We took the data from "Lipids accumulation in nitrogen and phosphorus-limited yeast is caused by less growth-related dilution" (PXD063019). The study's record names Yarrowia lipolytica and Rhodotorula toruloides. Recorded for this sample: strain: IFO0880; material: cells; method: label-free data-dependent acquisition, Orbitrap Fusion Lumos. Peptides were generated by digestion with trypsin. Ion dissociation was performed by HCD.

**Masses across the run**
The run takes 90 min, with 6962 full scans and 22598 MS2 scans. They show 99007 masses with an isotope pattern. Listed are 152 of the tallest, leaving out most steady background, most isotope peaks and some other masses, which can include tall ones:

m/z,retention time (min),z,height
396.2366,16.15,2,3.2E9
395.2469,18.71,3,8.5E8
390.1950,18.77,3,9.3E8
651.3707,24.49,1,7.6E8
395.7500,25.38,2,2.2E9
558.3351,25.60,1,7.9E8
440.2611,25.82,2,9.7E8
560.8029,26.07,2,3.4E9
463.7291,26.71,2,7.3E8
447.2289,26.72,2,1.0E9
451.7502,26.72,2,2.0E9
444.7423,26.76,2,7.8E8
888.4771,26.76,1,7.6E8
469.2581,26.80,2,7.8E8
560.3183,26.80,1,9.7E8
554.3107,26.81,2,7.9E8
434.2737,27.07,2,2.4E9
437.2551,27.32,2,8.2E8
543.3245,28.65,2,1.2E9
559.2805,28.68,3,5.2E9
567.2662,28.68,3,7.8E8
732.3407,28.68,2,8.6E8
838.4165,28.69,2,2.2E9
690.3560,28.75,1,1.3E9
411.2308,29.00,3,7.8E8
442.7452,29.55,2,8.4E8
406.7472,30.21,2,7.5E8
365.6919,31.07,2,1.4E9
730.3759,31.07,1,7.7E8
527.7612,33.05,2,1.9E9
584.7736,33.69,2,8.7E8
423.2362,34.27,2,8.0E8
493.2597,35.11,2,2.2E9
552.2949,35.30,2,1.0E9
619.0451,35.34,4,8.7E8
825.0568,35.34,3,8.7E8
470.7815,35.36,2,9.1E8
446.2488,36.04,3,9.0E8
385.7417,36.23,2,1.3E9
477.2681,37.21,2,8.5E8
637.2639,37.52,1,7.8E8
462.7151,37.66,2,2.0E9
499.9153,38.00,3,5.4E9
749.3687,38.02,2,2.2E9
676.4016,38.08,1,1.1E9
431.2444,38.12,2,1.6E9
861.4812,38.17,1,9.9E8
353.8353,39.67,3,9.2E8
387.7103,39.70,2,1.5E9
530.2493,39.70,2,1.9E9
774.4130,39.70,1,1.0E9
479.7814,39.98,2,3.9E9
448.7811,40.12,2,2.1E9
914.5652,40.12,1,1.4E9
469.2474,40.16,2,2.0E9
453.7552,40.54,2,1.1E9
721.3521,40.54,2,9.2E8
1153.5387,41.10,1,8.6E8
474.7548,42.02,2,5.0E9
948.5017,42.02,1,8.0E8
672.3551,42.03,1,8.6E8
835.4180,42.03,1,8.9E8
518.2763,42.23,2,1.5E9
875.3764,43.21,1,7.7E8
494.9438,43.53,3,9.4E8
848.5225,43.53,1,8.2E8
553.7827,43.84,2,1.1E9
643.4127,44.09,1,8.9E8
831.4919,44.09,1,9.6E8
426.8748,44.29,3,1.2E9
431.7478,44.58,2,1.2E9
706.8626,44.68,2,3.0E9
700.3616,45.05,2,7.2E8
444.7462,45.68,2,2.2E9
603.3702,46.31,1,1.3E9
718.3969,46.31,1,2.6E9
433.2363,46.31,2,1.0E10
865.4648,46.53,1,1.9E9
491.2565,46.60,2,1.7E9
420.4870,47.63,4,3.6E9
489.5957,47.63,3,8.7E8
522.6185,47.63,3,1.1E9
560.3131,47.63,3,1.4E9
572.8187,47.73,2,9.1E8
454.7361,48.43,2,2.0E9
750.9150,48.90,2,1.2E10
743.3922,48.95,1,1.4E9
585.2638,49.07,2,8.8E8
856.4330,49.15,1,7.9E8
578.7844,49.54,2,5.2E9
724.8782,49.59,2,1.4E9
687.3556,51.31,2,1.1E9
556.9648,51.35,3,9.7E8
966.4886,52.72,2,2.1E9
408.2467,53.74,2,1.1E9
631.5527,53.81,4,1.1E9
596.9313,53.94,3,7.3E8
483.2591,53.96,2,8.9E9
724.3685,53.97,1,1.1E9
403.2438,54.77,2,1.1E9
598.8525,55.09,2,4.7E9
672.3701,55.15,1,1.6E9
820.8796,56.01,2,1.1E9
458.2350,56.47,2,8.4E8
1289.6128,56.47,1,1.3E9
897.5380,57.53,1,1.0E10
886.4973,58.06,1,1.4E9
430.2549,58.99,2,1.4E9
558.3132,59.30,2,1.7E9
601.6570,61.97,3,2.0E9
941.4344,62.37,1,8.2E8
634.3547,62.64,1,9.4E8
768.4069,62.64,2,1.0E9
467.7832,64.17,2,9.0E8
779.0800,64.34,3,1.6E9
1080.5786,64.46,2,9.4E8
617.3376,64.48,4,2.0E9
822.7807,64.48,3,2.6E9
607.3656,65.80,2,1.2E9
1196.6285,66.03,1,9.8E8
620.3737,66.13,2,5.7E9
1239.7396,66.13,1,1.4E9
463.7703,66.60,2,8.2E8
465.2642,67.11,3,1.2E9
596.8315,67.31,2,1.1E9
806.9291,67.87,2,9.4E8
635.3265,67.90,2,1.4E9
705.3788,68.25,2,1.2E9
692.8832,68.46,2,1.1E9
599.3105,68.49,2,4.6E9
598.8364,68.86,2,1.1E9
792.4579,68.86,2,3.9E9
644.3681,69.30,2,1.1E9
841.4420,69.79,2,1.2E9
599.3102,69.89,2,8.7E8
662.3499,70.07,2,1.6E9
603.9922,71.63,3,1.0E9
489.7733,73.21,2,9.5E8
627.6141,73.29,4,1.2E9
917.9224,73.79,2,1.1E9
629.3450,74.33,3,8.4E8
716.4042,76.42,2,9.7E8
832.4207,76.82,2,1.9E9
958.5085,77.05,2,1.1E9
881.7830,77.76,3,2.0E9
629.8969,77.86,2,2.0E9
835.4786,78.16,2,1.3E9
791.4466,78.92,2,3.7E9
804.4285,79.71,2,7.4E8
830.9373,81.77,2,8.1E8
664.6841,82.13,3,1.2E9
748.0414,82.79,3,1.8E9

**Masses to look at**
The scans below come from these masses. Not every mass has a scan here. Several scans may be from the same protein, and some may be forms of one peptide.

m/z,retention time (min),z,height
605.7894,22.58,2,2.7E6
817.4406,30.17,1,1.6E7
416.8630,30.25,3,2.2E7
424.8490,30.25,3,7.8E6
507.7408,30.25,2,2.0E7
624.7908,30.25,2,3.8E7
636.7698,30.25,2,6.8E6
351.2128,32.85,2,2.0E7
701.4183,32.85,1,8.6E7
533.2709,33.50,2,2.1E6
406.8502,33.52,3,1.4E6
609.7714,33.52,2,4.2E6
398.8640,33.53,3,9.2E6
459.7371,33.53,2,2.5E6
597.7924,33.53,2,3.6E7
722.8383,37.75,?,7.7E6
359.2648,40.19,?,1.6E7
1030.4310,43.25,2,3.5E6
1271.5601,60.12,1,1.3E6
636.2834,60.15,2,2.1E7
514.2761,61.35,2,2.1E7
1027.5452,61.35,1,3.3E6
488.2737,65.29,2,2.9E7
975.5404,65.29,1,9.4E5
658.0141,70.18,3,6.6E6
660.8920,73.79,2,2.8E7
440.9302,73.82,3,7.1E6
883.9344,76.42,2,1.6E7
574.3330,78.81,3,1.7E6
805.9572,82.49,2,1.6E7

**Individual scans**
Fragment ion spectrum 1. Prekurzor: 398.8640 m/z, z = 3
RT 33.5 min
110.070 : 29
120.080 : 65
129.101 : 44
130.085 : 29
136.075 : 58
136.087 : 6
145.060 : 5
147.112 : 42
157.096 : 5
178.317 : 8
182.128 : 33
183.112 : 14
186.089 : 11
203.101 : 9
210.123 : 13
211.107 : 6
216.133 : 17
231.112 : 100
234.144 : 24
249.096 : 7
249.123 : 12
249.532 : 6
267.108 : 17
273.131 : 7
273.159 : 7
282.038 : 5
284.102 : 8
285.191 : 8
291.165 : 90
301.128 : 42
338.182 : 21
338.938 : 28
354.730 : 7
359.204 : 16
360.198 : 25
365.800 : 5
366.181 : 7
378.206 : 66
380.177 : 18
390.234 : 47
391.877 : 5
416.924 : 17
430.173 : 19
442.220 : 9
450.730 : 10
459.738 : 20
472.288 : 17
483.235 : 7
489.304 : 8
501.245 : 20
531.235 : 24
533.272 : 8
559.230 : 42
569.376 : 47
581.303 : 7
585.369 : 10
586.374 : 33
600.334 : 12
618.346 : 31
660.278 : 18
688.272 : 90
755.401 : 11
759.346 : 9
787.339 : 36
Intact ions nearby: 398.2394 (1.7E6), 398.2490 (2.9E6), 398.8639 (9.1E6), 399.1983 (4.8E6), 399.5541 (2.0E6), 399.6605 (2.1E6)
Rank 1: EFYHEVVGSK
Probability: 0.99
Could also be: none
Source protein: NADPH--cytochrome P450 reductase (AAT19DRAFT_13286, A0A2T0AE44)
Peak annotations: 147.112 (y1), 234.144 (y2), 291.165 (y3), 390.234 (y4), 489.304 (y5), 618.346 (y6), 755.401 (y7), 378.206 (y7++), 459.738 (y8++), 533.272 (y9++), 129.101 (y1-H2O), 130.085 (y1-NH3), 216.133 (y2-H2O), 273.159 (y3-H2O), 600.334 (y6-H2O), 450.730 (y8-H2O++), 559.230 (b4-H2O), 688.272 (b5-H2O), 787.339 (b6-H2O), 249.123 (a2), 145.060 (int. GS), 157.096 (int. VG), 249.096 (int. HE-H2O), 267.108 (int. HE), 301.128 (int. YH), 430.173 (int. YHE), 110.070 (imm(H)), 120.080 (imm(F)), 136.075 (imm(Y))

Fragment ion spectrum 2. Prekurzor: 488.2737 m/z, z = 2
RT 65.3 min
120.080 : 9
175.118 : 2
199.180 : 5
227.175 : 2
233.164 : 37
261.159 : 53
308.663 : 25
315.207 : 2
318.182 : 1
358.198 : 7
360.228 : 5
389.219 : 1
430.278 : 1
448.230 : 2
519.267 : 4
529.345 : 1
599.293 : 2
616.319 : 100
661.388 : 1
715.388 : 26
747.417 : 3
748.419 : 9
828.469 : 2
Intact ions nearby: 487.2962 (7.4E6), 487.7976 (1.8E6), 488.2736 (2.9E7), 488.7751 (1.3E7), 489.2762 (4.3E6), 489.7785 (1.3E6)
Rank 1: FLVPASWR
Probability: 0.99
Could also be: none
Source protein: Ribosome biogenesis protein YTM1 (YTM1, A0A2T0AAQ5)
Peak annotations: 175.118 (y1), 448.230 (y3), 519.267 (y4), 616.319 (y5), 308.663 (y5++), 715.388 (y6), 358.198 (y6++), 828.469 (y7), 261.159 (b2), 360.228 (b3), 599.293 (y5-NH3), 233.164 (a2), 120.080 (imm(F))

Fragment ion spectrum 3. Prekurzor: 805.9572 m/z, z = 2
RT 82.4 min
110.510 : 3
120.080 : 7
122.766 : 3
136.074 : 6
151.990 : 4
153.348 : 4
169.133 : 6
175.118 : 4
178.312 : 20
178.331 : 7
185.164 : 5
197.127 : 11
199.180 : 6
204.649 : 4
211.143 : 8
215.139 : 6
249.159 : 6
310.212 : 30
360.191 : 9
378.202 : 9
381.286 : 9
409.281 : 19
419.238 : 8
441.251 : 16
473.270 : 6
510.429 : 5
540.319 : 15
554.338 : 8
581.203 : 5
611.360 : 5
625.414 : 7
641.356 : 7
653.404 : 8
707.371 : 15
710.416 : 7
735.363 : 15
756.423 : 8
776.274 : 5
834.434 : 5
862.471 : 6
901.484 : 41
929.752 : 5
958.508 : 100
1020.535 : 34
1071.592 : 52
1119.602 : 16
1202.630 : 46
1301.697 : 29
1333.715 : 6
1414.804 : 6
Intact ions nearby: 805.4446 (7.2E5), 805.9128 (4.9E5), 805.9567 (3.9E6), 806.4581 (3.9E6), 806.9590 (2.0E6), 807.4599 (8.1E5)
Rank 1: VPIVMIGPGTGVAPFR
Probability: 0.99
Could also be: none
Source protein: NADPH--cytochrome P450 reductase (AAT19DRAFT_13286, A0A2T0AE44)
Peak annotations: 175.118 (y1), 419.238 (y3), 901.484 (y9), 958.508 (y10), 1071.592 (y11), 1202.630 (y12), 1301.697 (y13), 756.423 (y15++), 197.127 (b2), 310.212 (b3), 409.281 (b4), 540.319 (b5), 653.404 (b6), 169.133 (a2), 381.286 (a4), 211.143 (int. PI), 441.251 (int. PIVM), 554.338 (int. PIVMI), 611.360 (int. PIVMIG), 120.080 (imm(F))

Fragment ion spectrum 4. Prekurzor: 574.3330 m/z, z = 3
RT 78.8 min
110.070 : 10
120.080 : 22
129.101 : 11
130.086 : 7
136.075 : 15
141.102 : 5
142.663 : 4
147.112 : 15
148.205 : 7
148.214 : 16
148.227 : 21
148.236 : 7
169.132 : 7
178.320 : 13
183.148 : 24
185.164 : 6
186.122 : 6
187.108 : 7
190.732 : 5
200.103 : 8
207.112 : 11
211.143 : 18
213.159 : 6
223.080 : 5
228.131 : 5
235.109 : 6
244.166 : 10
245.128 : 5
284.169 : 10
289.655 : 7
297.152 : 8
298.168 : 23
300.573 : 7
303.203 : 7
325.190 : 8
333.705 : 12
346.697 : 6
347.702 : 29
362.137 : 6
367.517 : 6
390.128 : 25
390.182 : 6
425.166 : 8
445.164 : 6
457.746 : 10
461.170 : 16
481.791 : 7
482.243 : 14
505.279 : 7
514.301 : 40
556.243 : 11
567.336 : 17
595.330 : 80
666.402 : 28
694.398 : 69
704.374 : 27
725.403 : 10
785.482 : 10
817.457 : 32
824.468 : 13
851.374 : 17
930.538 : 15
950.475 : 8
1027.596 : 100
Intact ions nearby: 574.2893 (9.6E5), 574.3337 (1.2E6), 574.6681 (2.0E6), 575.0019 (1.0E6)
Rank 1: GRPGNLVPLLAQMAVGK
Probability: 0.99
Could also be: none
Source protein: UDP-glucose 4-epimerase (FGENESH: predicted gene_1.533, A0A0K3C7N3)
Peak annotations: 147.112 (y1), 303.203 (y3), 505.279 (y5), 704.374 (y7), 817.457 (y8), 930.538 (y9), 1027.596 (y10), 514.301 (y10++), 482.243 (b5), 595.330 (b6), 298.168 (b6++), 694.398 (b7), 347.702 (b7++), 129.101 (y1-H2O), 130.086 (y1-NH3), 186.122 (y2-H2O), 187.108 (y2-NH3), 289.655 (b6-NH3++), 567.336 (a6), 666.402 (a7), 183.148 (int. PL-CO), 185.164 (int. LV-CO), 200.103 (int. AQ), 211.143 (int. PL), 213.159 (int. LV), 228.131 (int. NL)

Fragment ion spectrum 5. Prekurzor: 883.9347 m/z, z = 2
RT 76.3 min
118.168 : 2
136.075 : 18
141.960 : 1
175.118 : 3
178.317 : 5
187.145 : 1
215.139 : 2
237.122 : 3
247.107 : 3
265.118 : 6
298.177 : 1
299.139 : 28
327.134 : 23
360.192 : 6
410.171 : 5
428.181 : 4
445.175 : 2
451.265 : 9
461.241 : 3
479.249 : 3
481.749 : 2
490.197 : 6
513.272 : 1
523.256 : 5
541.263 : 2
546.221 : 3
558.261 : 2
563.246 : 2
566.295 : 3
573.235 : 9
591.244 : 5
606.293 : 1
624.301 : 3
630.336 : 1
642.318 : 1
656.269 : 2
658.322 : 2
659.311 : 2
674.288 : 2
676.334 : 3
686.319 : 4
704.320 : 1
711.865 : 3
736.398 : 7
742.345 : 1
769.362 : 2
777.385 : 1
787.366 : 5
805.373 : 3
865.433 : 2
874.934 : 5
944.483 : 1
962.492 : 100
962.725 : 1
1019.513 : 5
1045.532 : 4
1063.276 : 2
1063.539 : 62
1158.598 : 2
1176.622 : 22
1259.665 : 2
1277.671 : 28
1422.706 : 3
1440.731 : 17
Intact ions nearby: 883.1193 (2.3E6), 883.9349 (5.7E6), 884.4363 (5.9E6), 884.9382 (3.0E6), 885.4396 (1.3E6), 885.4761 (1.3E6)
Rank 1: YYYTLTPEGIDYLR
Probability: 0.99
Could also be: none
Source protein: BY PROTMAP: gi|472588454|gb|EMS25926.1| 40S ribosomal protein s10 [Rhodosporidium toruloides NP11] gi|647396246|emb|CDR38270.1| RHTO0S03e07228g1_1 [Rhodosporidium toruloides] (FGENESH: predicted gene_1.568, A0A0K3C7U8)
Peak annotations: 175.118 (y1), 451.265 (y3), 566.295 (y4), 736.398 (y6), 865.433 (y7), 962.492 (y8), 481.749 (y8++), 1063.539 (y9), 1176.622 (y10), 1277.671 (y11), 1440.731 (y12), 327.134 (b2), 490.197 (b3), 591.244 (b4), 704.320 (b5), 805.373 (b6), 944.483 (y8-H2O), 1045.532 (y9-H2O), 1259.665 (y11-H2O), 630.336 (y11-H2O++), 711.865 (y12-H2O++), 573.235 (b4-H2O), 686.319 (b5-H2O), 787.366 (b6-H2O), 299.139 (a2), 563.246 (a4), 676.334 (a5), 777.385 (a6), 874.934 (p-H2O++), 187.145 (int. TL-CO), 215.139 (int. TL), 237.122 (int. YT-CO), 247.107 (int. YT-H2O), 265.118 (int. YT), 410.171 (int. YYT-H2O), 428.181 (int. YYT), 479.249 (int. YTLT), 541.263 (int. YYTL), 136.075 (imm(Y))

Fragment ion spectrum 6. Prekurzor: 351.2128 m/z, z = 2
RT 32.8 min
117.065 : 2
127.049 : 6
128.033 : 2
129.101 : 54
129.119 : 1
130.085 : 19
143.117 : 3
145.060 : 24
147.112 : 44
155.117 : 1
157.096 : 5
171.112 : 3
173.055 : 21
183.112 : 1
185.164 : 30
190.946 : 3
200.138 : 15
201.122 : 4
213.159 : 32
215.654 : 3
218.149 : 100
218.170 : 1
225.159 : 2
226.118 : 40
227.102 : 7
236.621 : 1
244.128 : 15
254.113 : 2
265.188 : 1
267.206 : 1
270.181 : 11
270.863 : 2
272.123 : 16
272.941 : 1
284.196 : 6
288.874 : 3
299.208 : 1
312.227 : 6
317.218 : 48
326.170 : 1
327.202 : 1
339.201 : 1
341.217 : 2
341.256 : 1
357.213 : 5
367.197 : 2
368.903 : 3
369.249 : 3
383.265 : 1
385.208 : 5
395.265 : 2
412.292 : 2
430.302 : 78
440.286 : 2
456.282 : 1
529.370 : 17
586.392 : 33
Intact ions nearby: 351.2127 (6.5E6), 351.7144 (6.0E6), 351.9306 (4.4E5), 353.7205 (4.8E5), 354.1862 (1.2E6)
Rank 1: DGVLVAK
Probability: 0.99
Could also be: none
Source protein: BY PROTMAP: gi|472588454|gb|EMS25926.1| 40S ribosomal protein s10 [Rhodosporidium toruloides NP11] gi|647396246|emb|CDR38270.1| RHTO0S03e07228g1_1 [Rhodosporidium toruloides] (FGENESH: predicted gene_1.568, A0A0K3C7U8)
Peak annotations: 147.112 (y1), 218.149 (y2), 317.218 (y3), 430.302 (y4), 215.654 (y4++), 529.370 (y5), 265.188 (y5++), 586.392 (y6), 173.055 (b2), 272.123 (b3), 385.208 (b4), 129.101 (y1-H2O), 130.085 (y1-NH3), 200.138 (y2-H2O), 201.122 (y2-NH3), 299.208 (y3-H2O), 412.292 (y4-H2O), 254.113 (b3-H2O), 367.197 (b4-H2O), 145.060 (a2), 244.128 (a3), 357.213 (a4), 143.117 (int. VA-CO), 157.096 (int. GV), 171.112 (int. VA), 185.164 (int. VL-CO), 213.159 (int. VL), 270.181 (int. GVL), 284.196 (int. LVA), 312.227 (int. VLV), 369.249 (int. GVLV), 383.265 (int. VLVA)

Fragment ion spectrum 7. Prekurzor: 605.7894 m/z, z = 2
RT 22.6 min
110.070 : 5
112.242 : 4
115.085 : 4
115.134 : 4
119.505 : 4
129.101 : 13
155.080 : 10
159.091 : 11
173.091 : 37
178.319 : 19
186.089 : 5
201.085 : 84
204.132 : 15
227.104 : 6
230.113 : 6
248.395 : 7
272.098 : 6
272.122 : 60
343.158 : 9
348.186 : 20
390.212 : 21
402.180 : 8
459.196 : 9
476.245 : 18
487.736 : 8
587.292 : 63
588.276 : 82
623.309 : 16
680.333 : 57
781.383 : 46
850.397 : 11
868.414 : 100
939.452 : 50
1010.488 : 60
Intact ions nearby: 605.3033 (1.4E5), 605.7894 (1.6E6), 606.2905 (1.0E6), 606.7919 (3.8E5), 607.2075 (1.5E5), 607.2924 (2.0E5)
Rank 1: AQ(+0.98)AASTGFGASGGK
Probability: 0.95
Could also be: none
Source protein: UDP-glucose 4-epimerase (FGENESH: predicted gene_1.533, A0A0K3C7N3)
Peak annotations: 204.132 (y2), 348.186 (y4), 476.245 (y6), 623.309 (y7), 680.333 (y8), 781.383 (y9), 868.414 (y10), 939.452 (y11), 1010.488 (y12), 201.085 (b2), 272.122 (b3), 343.158 (b4), 129.101 (y1-H2O), 850.397 (y10-H2O), 173.091 (a2), 230.113 (int. AAS)

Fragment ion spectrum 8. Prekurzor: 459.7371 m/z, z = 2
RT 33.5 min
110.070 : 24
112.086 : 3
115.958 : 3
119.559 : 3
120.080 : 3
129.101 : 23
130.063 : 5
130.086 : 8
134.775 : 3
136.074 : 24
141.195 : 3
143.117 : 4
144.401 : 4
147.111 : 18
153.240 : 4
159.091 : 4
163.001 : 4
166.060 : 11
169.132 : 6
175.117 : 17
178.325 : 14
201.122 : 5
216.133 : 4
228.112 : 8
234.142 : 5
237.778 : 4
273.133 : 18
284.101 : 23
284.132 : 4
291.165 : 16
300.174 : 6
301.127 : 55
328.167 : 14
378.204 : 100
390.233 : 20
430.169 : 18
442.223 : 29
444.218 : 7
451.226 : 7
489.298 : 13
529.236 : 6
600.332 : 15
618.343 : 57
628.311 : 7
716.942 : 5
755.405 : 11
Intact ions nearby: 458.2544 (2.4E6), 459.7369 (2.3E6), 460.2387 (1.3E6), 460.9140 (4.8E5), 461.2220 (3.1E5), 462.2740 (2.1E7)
Compared with scan 1, the neutral mass is about 276.11 Da lighter. The two peak together, so the shorter may have broken off the longer in the ion source. The peaks in common include that scan's y1, y2, y3, y4, y5, y6, y7 and y7++.
Rank 1: YHEVVGSK
Probability: 0.99
Could also be: none
Source protein: NADPH--cytochrome P450 reductase (AAT19DRAFT_13286, A0A2T0AE44)
Peak annotations: 147.111 (y1), 234.142 (y2), 291.165 (y3), 390.233 (y4), 489.298 (y5), 618.343 (y6), 755.405 (y7), 378.204 (y7++), 301.127 (b2), 430.169 (b3), 529.236 (b4), 628.311 (b5), 129.101 (y1-H2O), 130.086 (y1-NH3), 216.133 (y2-H2O), 600.332 (y6-H2O), 273.133 (a2), 451.226 (p-NH3++), 110.070 (imm(H)), 136.074 (imm(Y))

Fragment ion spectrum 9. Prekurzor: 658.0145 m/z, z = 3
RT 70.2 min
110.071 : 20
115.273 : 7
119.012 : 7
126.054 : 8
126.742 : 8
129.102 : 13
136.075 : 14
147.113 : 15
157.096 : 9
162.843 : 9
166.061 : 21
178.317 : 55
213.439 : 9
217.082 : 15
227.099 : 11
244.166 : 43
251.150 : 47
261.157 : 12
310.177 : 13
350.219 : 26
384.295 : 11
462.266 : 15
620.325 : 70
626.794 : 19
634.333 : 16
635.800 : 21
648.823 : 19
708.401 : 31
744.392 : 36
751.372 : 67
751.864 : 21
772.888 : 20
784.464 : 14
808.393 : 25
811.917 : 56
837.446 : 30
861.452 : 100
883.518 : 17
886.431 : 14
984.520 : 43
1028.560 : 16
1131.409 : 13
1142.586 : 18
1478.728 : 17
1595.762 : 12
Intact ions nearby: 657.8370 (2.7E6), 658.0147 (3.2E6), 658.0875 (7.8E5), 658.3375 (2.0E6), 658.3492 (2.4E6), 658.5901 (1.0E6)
Rank 1: IHVMDLADGHVDALGALPK
Probability: 0.90
Could also be: none
Source protein: UDP-glucose 4-epimerase (FGENESH: predicted gene_1.533, A0A0K3C7N3)
Peak annotations: 147.113 (y1), 244.166 (y2), 784.464 (y8), 883.518 (y9), 811.917 (y16++), 861.452 (y17++), 620.325 (y18+++), 251.150 (b2), 350.219 (b3), 772.888 (b15++), 808.393 (b16++), 129.102 (y1-H2O), 110.071 (imm(H))

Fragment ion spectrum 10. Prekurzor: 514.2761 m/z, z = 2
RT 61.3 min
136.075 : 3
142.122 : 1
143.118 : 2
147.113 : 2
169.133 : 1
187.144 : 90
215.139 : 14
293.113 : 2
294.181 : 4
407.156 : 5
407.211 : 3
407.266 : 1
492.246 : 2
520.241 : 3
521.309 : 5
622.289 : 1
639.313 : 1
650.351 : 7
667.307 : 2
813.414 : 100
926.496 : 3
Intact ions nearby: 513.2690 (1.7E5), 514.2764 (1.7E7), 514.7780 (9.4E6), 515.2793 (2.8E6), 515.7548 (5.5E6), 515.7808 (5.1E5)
Rank 1: TIYENLFK
Probability: 0.99
Could also be: none
Source protein: BY PROTMAP: gi|472588454|gb|EMS25926.1| 40S ribosomal protein s10 [Rhodosporidium toruloides NP11] gi|647396246|emb|CDR38270.1| RHTO0S03e07228g1_1 [Rhodosporidium toruloides] (FGENESH: predicted gene_1.568, A0A0K3C7U8)
Peak annotations: 147.113 (y1), 294.181 (y2), 407.266 (y3), 521.309 (y4), 650.351 (y5), 813.414 (y6), 407.211 (y6++), 926.496 (y7), 215.139 (b2), 187.144 (a2), 293.113 (int. YE), 407.156 (int. YEN), 520.241 (int. IYEN), 136.075 (imm(Y))

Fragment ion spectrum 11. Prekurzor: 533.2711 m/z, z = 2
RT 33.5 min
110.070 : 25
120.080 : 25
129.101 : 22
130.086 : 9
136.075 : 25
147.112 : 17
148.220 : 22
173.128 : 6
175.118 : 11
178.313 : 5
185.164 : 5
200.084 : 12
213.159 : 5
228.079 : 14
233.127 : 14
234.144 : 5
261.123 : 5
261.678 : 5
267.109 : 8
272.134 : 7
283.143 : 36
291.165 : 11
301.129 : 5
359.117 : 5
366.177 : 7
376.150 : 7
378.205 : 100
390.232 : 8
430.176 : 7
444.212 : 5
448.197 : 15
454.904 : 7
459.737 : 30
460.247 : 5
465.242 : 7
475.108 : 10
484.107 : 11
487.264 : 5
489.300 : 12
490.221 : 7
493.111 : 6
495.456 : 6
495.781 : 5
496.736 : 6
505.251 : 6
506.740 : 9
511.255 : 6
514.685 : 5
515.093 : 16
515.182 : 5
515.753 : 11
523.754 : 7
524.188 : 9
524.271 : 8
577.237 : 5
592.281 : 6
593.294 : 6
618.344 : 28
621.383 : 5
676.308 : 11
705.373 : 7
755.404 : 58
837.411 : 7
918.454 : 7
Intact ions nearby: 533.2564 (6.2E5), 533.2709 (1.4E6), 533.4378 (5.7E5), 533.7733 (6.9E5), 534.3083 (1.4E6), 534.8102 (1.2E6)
Relative to scan 1, this peptide measures about 129.04 Da lighter. The peaks in common include that scan's y2, y3, y4, y5, y6, y7, y7++ and y8++.
Rank 1: FYHEVVGSK
Probability: 0.99
Could also be: none
Source protein: NADPH--cytochrome P450 reductase (AAT19DRAFT_13286, A0A2T0AE44)
Peak annotations: 147.112 (y1), 234.144 (y2), 291.165 (y3), 390.232 (y4), 489.300 (y5), 618.344 (y6), 755.404 (y7), 378.205 (y7++), 918.454 (y8), 459.737 (y8++), 448.197 (b3), 577.237 (b4), 676.308 (b5), 129.101 (y1-H2O), 130.086 (y1-NH3), 283.143 (a2), 524.271 (p-H2O++), 267.109 (int. HE), 301.129 (int. YH), 366.177 (int. HEV), 465.242 (int. HEVV), 110.070 (imm(H)), 120.080 (imm(F)), 136.075 (imm(Y))

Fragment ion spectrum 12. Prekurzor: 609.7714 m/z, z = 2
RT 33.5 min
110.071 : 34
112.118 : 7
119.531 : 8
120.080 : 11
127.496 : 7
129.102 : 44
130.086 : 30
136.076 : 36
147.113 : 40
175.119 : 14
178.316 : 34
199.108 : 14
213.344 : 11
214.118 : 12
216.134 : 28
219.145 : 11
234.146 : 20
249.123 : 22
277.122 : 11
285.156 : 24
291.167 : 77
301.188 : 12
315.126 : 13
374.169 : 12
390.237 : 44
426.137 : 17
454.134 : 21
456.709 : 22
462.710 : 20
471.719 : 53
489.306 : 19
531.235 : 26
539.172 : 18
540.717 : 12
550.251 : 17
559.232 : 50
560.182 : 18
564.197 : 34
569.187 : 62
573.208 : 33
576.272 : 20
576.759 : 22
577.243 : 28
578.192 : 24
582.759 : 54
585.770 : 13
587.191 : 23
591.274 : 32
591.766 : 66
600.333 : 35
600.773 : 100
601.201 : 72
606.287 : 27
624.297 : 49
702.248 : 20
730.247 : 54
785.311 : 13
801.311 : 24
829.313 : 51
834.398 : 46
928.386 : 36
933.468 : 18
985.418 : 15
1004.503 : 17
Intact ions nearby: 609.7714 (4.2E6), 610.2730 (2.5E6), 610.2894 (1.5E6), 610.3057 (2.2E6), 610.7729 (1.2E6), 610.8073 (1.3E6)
Against scan 1, the neutral mass is about 23.96 Da heavier. Shared peaks include that scan's y1, y2, y3, y4 and y5. Moved by the same mass, divided by the ion's charge: that scan's y8++ to 471.719.
Rank 1: EFYHEVVGSK + an aluminium ion in place of three protons (+23.958 Da) (site open)
Probability: 0.90
Could also be: none
Source protein: NADPH--cytochrome P450 reductase (AAT19DRAFT_13286, A0A2T0AE44)
Peak annotations: 147.113 (y1), 234.146 (y2), 291.167 (y3), 390.237 (y4), 489.306 (y5), 471.719 (y8++), 277.122 (b2), 577.243 (b4), 730.247 (b5), 829.313 (b6), 928.386 (b7), 129.102 (y1-H2O), 130.086 (y1-NH3), 216.134 (y2-H2O), 624.297 (y6-H2O), 462.710 (y8-H2O++), 559.232 (b4-H2O), 249.123 (a2), 702.248 (a5), 600.773 (p-H2O++), 454.134 (int. YHE(+23.96)), 601.201 (int. FYHE(+23.96)), 110.071 (imm(H)), 120.080 (imm(F)), 136.076 (imm(Y))

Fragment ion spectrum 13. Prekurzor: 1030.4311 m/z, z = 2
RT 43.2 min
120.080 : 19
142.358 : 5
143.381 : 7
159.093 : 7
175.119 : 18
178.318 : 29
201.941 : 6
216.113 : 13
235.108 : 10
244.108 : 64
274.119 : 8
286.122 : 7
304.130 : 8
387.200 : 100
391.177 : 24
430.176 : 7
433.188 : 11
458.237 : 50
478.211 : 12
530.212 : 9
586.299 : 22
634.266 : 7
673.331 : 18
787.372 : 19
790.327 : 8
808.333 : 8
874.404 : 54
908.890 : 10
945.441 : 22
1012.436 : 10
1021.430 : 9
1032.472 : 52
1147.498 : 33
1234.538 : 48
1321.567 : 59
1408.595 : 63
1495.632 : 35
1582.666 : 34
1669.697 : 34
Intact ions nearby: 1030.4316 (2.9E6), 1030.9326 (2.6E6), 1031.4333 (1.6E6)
Rank 1: GWFSSSSSSDSASNSGAAPDR
Probability: 0.99
Could also be: none
Source protein: BY PROTMAP: gi|472583331|gb|EMS20974.1| cytochrome c oxidase, subunit VIb [Rhodosporidium toruloides NP11] gi|647401755|emb|CDR48110.1| RHTO0S16e01464g1_1 [Rhodosporidium toruloides] (FGENESH: predicted gene_2.267, A0A0K3C9B5)
Peak annotations: 175.119 (y1), 387.200 (y3), 458.237 (y4), 586.299 (y6), 673.331 (y7), 787.372 (y8), 874.404 (y9), 945.441 (y10), 1032.472 (y11), 1147.498 (y12), 1234.538 (y13), 1321.567 (y14), 1408.595 (y15), 1495.632 (y16), 1582.666 (y17), 1669.697 (y18), 908.890 (y19++), 244.108 (b2), 391.177 (b3), 478.211 (b4), 634.266 (b6-H2O), 808.333 (b8-H2O), 216.113 (a2), 1021.430 (p-H2O++), 235.108 (int. FS), 120.080 (imm(F)), 159.093 (imm(W))

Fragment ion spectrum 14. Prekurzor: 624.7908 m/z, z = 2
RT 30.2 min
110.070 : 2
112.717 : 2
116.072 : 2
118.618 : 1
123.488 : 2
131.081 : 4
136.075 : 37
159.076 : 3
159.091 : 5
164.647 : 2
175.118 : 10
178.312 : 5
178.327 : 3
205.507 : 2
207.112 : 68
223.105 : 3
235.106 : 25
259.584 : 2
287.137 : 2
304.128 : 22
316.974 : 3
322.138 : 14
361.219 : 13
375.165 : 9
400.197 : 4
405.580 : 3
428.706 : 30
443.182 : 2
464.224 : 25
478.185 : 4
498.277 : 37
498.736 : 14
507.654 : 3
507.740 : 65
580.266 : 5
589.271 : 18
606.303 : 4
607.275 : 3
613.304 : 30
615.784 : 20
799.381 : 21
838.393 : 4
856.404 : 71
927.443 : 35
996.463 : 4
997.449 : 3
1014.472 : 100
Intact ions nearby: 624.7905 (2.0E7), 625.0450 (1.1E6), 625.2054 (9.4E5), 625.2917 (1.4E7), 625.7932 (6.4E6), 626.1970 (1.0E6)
Rank 1: AYSAGWDHSVR
Probability: 0.99
Could also be: none
Source protein: Ribosome biogenesis protein YTM1 (YTM1, A0A2T0AAQ5)
Peak annotations: 175.118 (y1), 361.219 (y3), 498.277 (y4), 613.304 (y5), 799.381 (y6), 400.197 (y6++), 856.404 (y7), 428.706 (y7++), 927.443 (y8), 464.224 (y8++), 1014.472 (y9), 507.740 (y9++), 589.271 (y10++), 235.106 (b2), 322.138 (b3), 838.393 (y7-H2O), 996.463 (y9-H2O), 997.449 (y9-NH3), 498.736 (y9-H2O++), 580.266 (y10-H2O++), 304.128 (b3-H2O), 375.165 (b4-H2O), 207.112 (a2), 615.784 (p-H2O++), 131.081 (int. SA-CO), 159.076 (int. SA), 110.070 (imm(H)), 136.075 (imm(Y)), 159.091 (imm(W))

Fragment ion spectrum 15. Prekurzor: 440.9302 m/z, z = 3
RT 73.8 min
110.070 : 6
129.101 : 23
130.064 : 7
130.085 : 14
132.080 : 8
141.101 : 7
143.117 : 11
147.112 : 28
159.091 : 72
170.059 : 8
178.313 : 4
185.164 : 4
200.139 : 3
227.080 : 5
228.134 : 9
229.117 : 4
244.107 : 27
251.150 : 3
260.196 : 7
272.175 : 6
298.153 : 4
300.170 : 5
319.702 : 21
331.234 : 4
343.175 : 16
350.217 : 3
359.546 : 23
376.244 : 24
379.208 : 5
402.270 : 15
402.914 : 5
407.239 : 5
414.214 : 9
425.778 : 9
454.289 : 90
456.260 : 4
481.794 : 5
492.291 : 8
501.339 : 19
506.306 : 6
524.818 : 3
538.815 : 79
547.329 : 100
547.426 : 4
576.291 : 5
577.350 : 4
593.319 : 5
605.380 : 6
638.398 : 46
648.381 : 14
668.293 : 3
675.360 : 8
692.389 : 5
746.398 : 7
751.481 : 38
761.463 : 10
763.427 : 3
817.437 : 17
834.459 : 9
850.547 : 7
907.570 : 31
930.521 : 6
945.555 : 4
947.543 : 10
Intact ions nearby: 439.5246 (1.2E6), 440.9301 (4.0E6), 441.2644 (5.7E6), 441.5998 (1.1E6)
Rank 1: GGIWGVIHVAALK
Probability: 0.99
Could also be: none
Source protein: UDP-glucose 4-epimerase (FGENESH: predicted gene_1.533, A0A0K3C7N3)
Peak annotations: 147.112 (y1), 260.196 (y2), 331.234 (y3), 402.270 (y4), 501.339 (y5), 638.398 (y6), 319.702 (y6++), 751.481 (y7), 376.244 (y7++), 850.547 (y8), 425.778 (y8++), 907.570 (y9), 454.289 (y9++), 547.329 (y10++), 402.914 (y11+++), 228.134 (b3), 414.214 (b4), 129.101 (y1-H2O), 130.085 (y1-NH3), 538.815 (y10-NH3++), 200.139 (a3), 244.107 (int. WG), 251.150 (int. IH), 272.175 (int. IW-CO), 300.170 (int. IW), 343.175 (int. WGV), 350.217 (int. VIH), 379.208 (int. HVAA), 407.239 (int. GVIH), 456.260 (int. IWGV), 110.070 (imm(H)), 159.091 (imm(W))

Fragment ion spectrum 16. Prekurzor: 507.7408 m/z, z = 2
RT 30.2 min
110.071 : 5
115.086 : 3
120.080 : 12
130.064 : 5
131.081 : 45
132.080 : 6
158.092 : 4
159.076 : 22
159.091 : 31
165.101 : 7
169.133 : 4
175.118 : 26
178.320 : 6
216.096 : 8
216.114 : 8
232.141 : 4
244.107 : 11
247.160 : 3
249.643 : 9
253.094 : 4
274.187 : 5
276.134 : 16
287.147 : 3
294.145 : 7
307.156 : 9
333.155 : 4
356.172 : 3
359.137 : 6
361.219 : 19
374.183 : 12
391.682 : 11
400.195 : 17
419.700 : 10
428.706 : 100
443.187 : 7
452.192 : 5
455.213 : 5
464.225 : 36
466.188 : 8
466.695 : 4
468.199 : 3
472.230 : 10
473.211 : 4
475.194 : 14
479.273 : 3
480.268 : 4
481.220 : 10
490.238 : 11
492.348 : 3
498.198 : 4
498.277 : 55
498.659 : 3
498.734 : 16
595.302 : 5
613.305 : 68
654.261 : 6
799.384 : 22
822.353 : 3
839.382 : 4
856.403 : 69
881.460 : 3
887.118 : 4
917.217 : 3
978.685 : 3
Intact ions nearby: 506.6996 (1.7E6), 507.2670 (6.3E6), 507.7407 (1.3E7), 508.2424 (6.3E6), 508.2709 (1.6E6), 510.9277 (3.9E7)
Relative to scan 14, the neutral mass is about 234.10 Da lighter. The two peak together, so the shorter may have broken off the longer in the ion source. Recurring here: scan 14's y3, y4, y5, y6, y6++, y7, y7++ and y8++.
Rank 1: SAGWDHSVR
Probability: 0.99
Could also be: none
Source protein: Ribosome biogenesis protein YTM1 (YTM1, A0A2T0AAQ5)
Peak annotations: 175.118 (y1), 274.187 (y2), 361.219 (y3), 498.277 (y4), 249.643 (y4++), 613.305 (y5), 307.156 (y5++), 799.384 (y6), 400.195 (y6++), 856.403 (y7), 428.706 (y7++), 464.225 (y8++), 159.076 (b2), 216.096 (b3), 654.261 (b6), 158.092 (y1-NH3), 480.268 (y4-H2O), 391.682 (y6-NH3++), 839.382 (y7-NH3), 419.700 (y7-H2O++), 822.353 (b8-H2O), 131.081 (a2), 498.734 (p-H2O++), 216.114 (int. GW-CO), 244.107 (int. GW), 253.094 (int. DH), 359.137 (int. GWD), 110.071 (imm(H)), 159.091 (imm(W))

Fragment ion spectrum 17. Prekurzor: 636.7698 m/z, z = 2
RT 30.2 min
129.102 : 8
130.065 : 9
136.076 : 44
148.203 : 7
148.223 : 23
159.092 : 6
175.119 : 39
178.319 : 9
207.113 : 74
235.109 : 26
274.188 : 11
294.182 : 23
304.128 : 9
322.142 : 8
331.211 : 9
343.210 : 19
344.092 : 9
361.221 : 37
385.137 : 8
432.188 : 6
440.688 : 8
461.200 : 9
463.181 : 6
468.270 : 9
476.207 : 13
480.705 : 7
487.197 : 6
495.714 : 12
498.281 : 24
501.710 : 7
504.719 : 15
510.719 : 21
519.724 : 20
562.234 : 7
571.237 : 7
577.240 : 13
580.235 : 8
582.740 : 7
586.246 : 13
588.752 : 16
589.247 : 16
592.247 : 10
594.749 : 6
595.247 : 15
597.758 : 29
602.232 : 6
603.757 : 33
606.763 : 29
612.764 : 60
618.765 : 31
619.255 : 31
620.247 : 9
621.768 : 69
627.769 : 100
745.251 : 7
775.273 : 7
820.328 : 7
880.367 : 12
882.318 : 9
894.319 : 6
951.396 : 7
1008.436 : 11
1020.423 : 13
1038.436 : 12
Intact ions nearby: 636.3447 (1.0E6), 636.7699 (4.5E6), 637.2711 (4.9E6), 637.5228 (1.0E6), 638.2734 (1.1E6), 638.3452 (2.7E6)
Compared with scan 14, the neutral mass is about 23.96 Da heavier. Shared peaks include that scan's b2, b3, y1, y3 and y4. Shifted by that mass, divided by the ion's charge: that scan's y7 to 880.367, y7++ to 440.688, y8 to 951.396, y8++ to 476.207, y9 to 1038.436.
Rank 1: AYSAGWDHSVR, carrying an aluminium ion in place of three protons (+23.958 Da) at an undetermined site
Probability: 0.90
Could also be: none
Source protein: Ribosome biogenesis protein YTM1 (YTM1, A0A2T0AAQ5)
Peak annotations: 175.119 (y1), 274.188 (y2), 361.221 (y3), 498.281 (y4), 880.367 (y7), 440.688 (y7++), 951.396 (y8), 476.207 (y8++), 1038.436 (y9), 519.724 (y9++), 235.109 (b2), 322.142 (b3), 775.273 (b7), 343.210 (y3-H2O), 619.255 (y5-H2O), 1020.423 (y9-H2O), 510.719 (y9-H2O++), 592.247 (y10-H2O++), 304.128 (b3-H2O), 432.188 (b5-H2O), 894.319 (b8-H2O), 207.113 (a2), 627.769 (p-H2O++), 136.076 (imm(Y)), 159.092 (imm(W))

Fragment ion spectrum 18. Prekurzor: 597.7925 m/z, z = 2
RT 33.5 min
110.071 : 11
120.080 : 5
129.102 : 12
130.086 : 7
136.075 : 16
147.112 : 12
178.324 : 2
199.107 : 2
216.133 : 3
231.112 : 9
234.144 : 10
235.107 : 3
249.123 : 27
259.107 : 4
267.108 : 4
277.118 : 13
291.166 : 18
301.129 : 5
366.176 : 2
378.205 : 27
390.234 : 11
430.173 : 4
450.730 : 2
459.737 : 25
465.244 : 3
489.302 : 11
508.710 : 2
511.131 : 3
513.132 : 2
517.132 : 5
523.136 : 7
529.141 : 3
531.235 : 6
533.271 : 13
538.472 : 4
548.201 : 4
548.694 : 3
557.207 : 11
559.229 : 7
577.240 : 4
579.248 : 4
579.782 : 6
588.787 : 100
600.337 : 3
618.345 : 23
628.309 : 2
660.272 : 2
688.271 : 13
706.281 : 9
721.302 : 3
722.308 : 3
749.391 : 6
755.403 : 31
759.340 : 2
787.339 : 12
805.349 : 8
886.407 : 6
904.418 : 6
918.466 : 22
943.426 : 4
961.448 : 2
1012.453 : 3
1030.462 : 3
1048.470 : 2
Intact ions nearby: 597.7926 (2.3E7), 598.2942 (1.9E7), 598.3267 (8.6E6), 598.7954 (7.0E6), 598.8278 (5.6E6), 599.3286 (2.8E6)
Same neutral mass as scan 1, in a different charge state and at about the same time. Shared peaks include scan 1's y3, y4, y5, y6, y7, y7++, y8++ and y9++.
Rank 1: EFYHEVVGSK
Probability: 0.99
Could also be: none
Source protein: NADPH--cytochrome P450 reductase (AAT19DRAFT_13286, A0A2T0AE44)
Peak annotations: 147.112 (y1), 234.144 (y2), 291.166 (y3), 390.234 (y4), 489.302 (y5), 618.345 (y6), 755.403 (y7), 378.205 (y7++), 918.466 (y8), 459.737 (y8++), 533.271 (y9++), 277.118 (b2), 577.240 (b4), 706.281 (b5), 805.349 (b6), 904.418 (b7), 961.448 (b8), 1048.470 (b9), 129.102 (y1-H2O), 130.086 (y1-NH3), 216.133 (y2-H2O), 600.337 (y6-H2O), 450.730 (y8-H2O++), 259.107 (b2-H2O), 559.229 (b4-H2O), 688.271 (b5-H2O), 787.339 (b6-H2O), 886.407 (b7-H2O), 943.426 (b8-H2O), 1030.462 (b9-H2O), 249.123 (a2), 588.787 (p-H2O++), 267.108 (int. HE), 301.129 (int. YH), 366.176 (int. HEV), 430.173 (int. YHE), 465.244 (int. HEVV), 110.071 (imm(H)), 120.080 (imm(F)), 136.075 (imm(Y))

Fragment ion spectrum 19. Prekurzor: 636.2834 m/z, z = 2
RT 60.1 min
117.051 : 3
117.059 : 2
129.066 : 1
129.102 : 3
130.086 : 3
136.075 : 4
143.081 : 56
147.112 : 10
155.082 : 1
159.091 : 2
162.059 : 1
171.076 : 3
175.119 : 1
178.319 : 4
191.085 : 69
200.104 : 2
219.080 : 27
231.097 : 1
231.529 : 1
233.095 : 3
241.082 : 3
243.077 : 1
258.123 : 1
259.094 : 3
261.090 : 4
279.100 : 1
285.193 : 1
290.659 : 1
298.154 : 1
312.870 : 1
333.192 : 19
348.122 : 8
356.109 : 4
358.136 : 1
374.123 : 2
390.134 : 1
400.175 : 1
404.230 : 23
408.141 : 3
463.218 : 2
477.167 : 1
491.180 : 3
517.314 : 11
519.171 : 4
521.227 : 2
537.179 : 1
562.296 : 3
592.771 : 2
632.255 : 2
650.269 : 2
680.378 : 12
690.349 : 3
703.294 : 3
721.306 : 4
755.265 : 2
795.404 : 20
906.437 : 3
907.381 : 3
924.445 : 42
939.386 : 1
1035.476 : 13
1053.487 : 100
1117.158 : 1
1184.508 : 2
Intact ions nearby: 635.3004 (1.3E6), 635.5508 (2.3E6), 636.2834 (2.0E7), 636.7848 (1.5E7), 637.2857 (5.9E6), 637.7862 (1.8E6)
Rank 1: SMEEDYLAWK
Probability: 0.99
Could also be: none
Source protein: NADPH--cytochrome P450 reductase (AAT19DRAFT_13286, A0A2T0AE44)
Peak annotations: 147.112 (y1), 333.192 (y2), 404.230 (y3), 517.314 (y4), 680.378 (y5), 795.404 (y6), 924.445 (y7), 1053.487 (y8), 592.771 (y9++), 219.080 (b2), 348.122 (b3), 477.167 (b4), 755.265 (b6), 939.386 (b8), 129.102 (y1-H2O), 130.086 (y1-NH3), 906.437 (y7-H2O), 1035.476 (y8-H2O), 191.085 (a2), 231.097 (int. EE-CO), 233.095 (int. ME-CO), 241.082 (int. EE-H2O), 258.123 (int. AW), 259.094 (int. EE), 261.090 (int. ME), 279.100 (int. DY), 356.109 (int. EED-H2O), 374.123 (int. EED), 390.134 (int. MEE), 408.141 (int. EDY), 463.218 (int. DYLA), 521.227 (int. EDYL), 136.075 (imm(Y)), 159.091 (imm(W))

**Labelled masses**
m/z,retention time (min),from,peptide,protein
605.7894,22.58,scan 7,AQ(+0.98)AASTGFGASGGK,UDP-glucose 4-epimerase (A0A0K3C7N3)
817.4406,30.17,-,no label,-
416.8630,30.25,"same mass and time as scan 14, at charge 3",AYSAGWDHSVR,YTM1
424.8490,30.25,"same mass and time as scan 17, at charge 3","AYSAGWDHSVR and an aluminium ion in place of three protons (+23.958 Da), position not fixed by the fragments",YTM1
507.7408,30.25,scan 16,SAGWDHSVR,YTM1
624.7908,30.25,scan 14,AYSAGWDHSVR,YTM1
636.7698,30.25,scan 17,AYSAGWDHSVR with an aluminium ion in place of three protons (+23.958 Da); the site is not settled,YTM1
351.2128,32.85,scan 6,DGVLVAK,BY PROTMAP: gi|472588454|gb|EMS25926.1| 40S ribosomal protein s10 [Rhodosporidium toruloides NP11] gi|647396246|emb|CDR38270.1| RHTO0S03e07228g1_1 [Rhodosporidium toruloides] (A0A0K3C7U8)
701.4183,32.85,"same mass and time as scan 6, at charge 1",DGVLVAK,BY PROTMAP: gi|472588454|gb|EMS25926.1| 40S ribosomal protein s10 [Rhodosporidium toruloides NP11] gi|647396246|emb|CDR38270.1| RHTO0S03e07228g1_1 [Rhodosporidium toruloides] (A0A0K3C7U8)
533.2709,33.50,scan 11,FYHEVVGSK,NADPH--cytochrome P450 reductase (A0A2T0AE44)
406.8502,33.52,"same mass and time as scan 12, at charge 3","EFYHEVVGSK and an aluminium ion in place of three protons (+23.958 Da), position not fixed by the fragments",NADPH--cytochrome P450 reductase (A0A2T0AE44)
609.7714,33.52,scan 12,EFYHEVVGSK + an aluminium ion in place of three protons (+23.958 Da) (site open),NADPH--cytochrome P450 reductase (A0A2T0AE44)
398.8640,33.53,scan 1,EFYHEVVGSK,NADPH--cytochrome P450 reductase (A0A2T0AE44)
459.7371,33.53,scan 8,YHEVVGSK,NADPH--cytochrome P450 reductase (A0A2T0AE44)
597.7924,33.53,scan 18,EFYHEVVGSK,NADPH--cytochrome P450 reductase (A0A2T0AE44)
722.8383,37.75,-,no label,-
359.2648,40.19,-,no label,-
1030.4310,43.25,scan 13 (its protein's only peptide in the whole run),GWFSSSSSSDSASNSGAAPDR,"BY PROTMAP: gi|472583331|gb|EMS20974.1| cytochrome c oxidase, subunit VIb [Rhodosporidium toruloides NP11] gi|647401755|emb|CDR48110.1| RHTO0S16e01464g1_1 [Rhodosporidium toruloides] (A0A0K3C9B5) (rests on one peptide)"
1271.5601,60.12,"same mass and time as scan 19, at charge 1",SMEEDYLAWK,NADPH--cytochrome P450 reductase (A0A2T0AE44)
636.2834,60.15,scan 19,SMEEDYLAWK,NADPH--cytochrome P450 reductase (A0A2T0AE44)
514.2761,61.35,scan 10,TIYENLFK,BY PROTMAP: gi|472588454|gb|EMS25926.1| 40S ribosomal protein s10 [Rhodosporidium toruloides NP11] gi|647396246|emb|CDR38270.1| RHTO0S03e07228g1_1 [Rhodosporidium toruloides] (A0A0K3C7U8)
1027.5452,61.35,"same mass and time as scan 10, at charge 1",TIYENLFK,BY PROTMAP: gi|472588454|gb|EMS25926.1| 40S ribosomal protein s10 [Rhodosporidium toruloides NP11] gi|647396246|emb|CDR38270.1| RHTO0S03e07228g1_1 [Rhodosporidium toruloides] (A0A0K3C7U8)
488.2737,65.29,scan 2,FLVPASWR,YTM1
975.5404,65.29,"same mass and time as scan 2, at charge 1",FLVPASWR,YTM1
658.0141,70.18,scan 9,IHVMDLADGHVDALGALPK,UDP-glucose 4-epimerase (A0A0K3C7N3)
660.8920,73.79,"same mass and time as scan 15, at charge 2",GGIWGVIHVAALK,UDP-glucose 4-epimerase (A0A0K3C7N3)
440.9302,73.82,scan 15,GGIWGVIHVAALK,UDP-glucose 4-epimerase (A0A0K3C7N3)
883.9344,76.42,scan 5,YYYTLTPEGIDYLR,BY PROTMAP: gi|472588454|gb|EMS25926.1| 40S ribosomal protein s10 [Rhodosporidium toruloides NP11] gi|647396246|emb|CDR38270.1| RHTO0S03e07228g1_1 [Rhodosporidium toruloides] (A0A0K3C7U8)
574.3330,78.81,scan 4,GRPGNLVPLLAQMAVGK,UDP-glucose 4-epimerase (A0A0K3C7N3)
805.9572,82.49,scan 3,VPIVMIGPGTGVAPFR,NADPH--cytochrome P450 reductase (A0A2T0AE44)

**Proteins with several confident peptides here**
- Scans 1, 3, 8, 11, 12, 18 and 19: 5 peptides of NADPH--cytochrome P450 reductase (AAT19DRAFT_13286, A0A2T0AE44). These scans cover residues 207-216, 405-414 and 549-564 of its 739 residues.
- Scans 2, 14, 16 and 17: 3 peptides of Ribosome biogenesis protein YTM1 (YTM1, A0A2T0AAQ5). These scans cover residues 45-52 and 317-327 of its 480 residues.
- Scans 4, 7, 9 and 15: 4 peptides of UDP-glucose 4-epimerase (FGENESH: predicted gene_1.533, A0A0K3C7N3). These scans cover residues 96-108, 218-234, 258-276 and 282-295 of its 380 residues.
- Scans 5, 6 and 10: 3 peptides of BY PROTMAP: gi|472588454|gb|EMS25926.1| 40S ribosomal protein s10 [Rhodosporidium toruloides NP11] gi|647396246|emb|CDR38270.1| RHTO0S03e07228g1_1 [Rhodosporidium toruloides] (FGENESH: predicted gene_1.568, A0A0K3C7U8). These scans cover residues 10-24 and 64-77 of its 151 residues.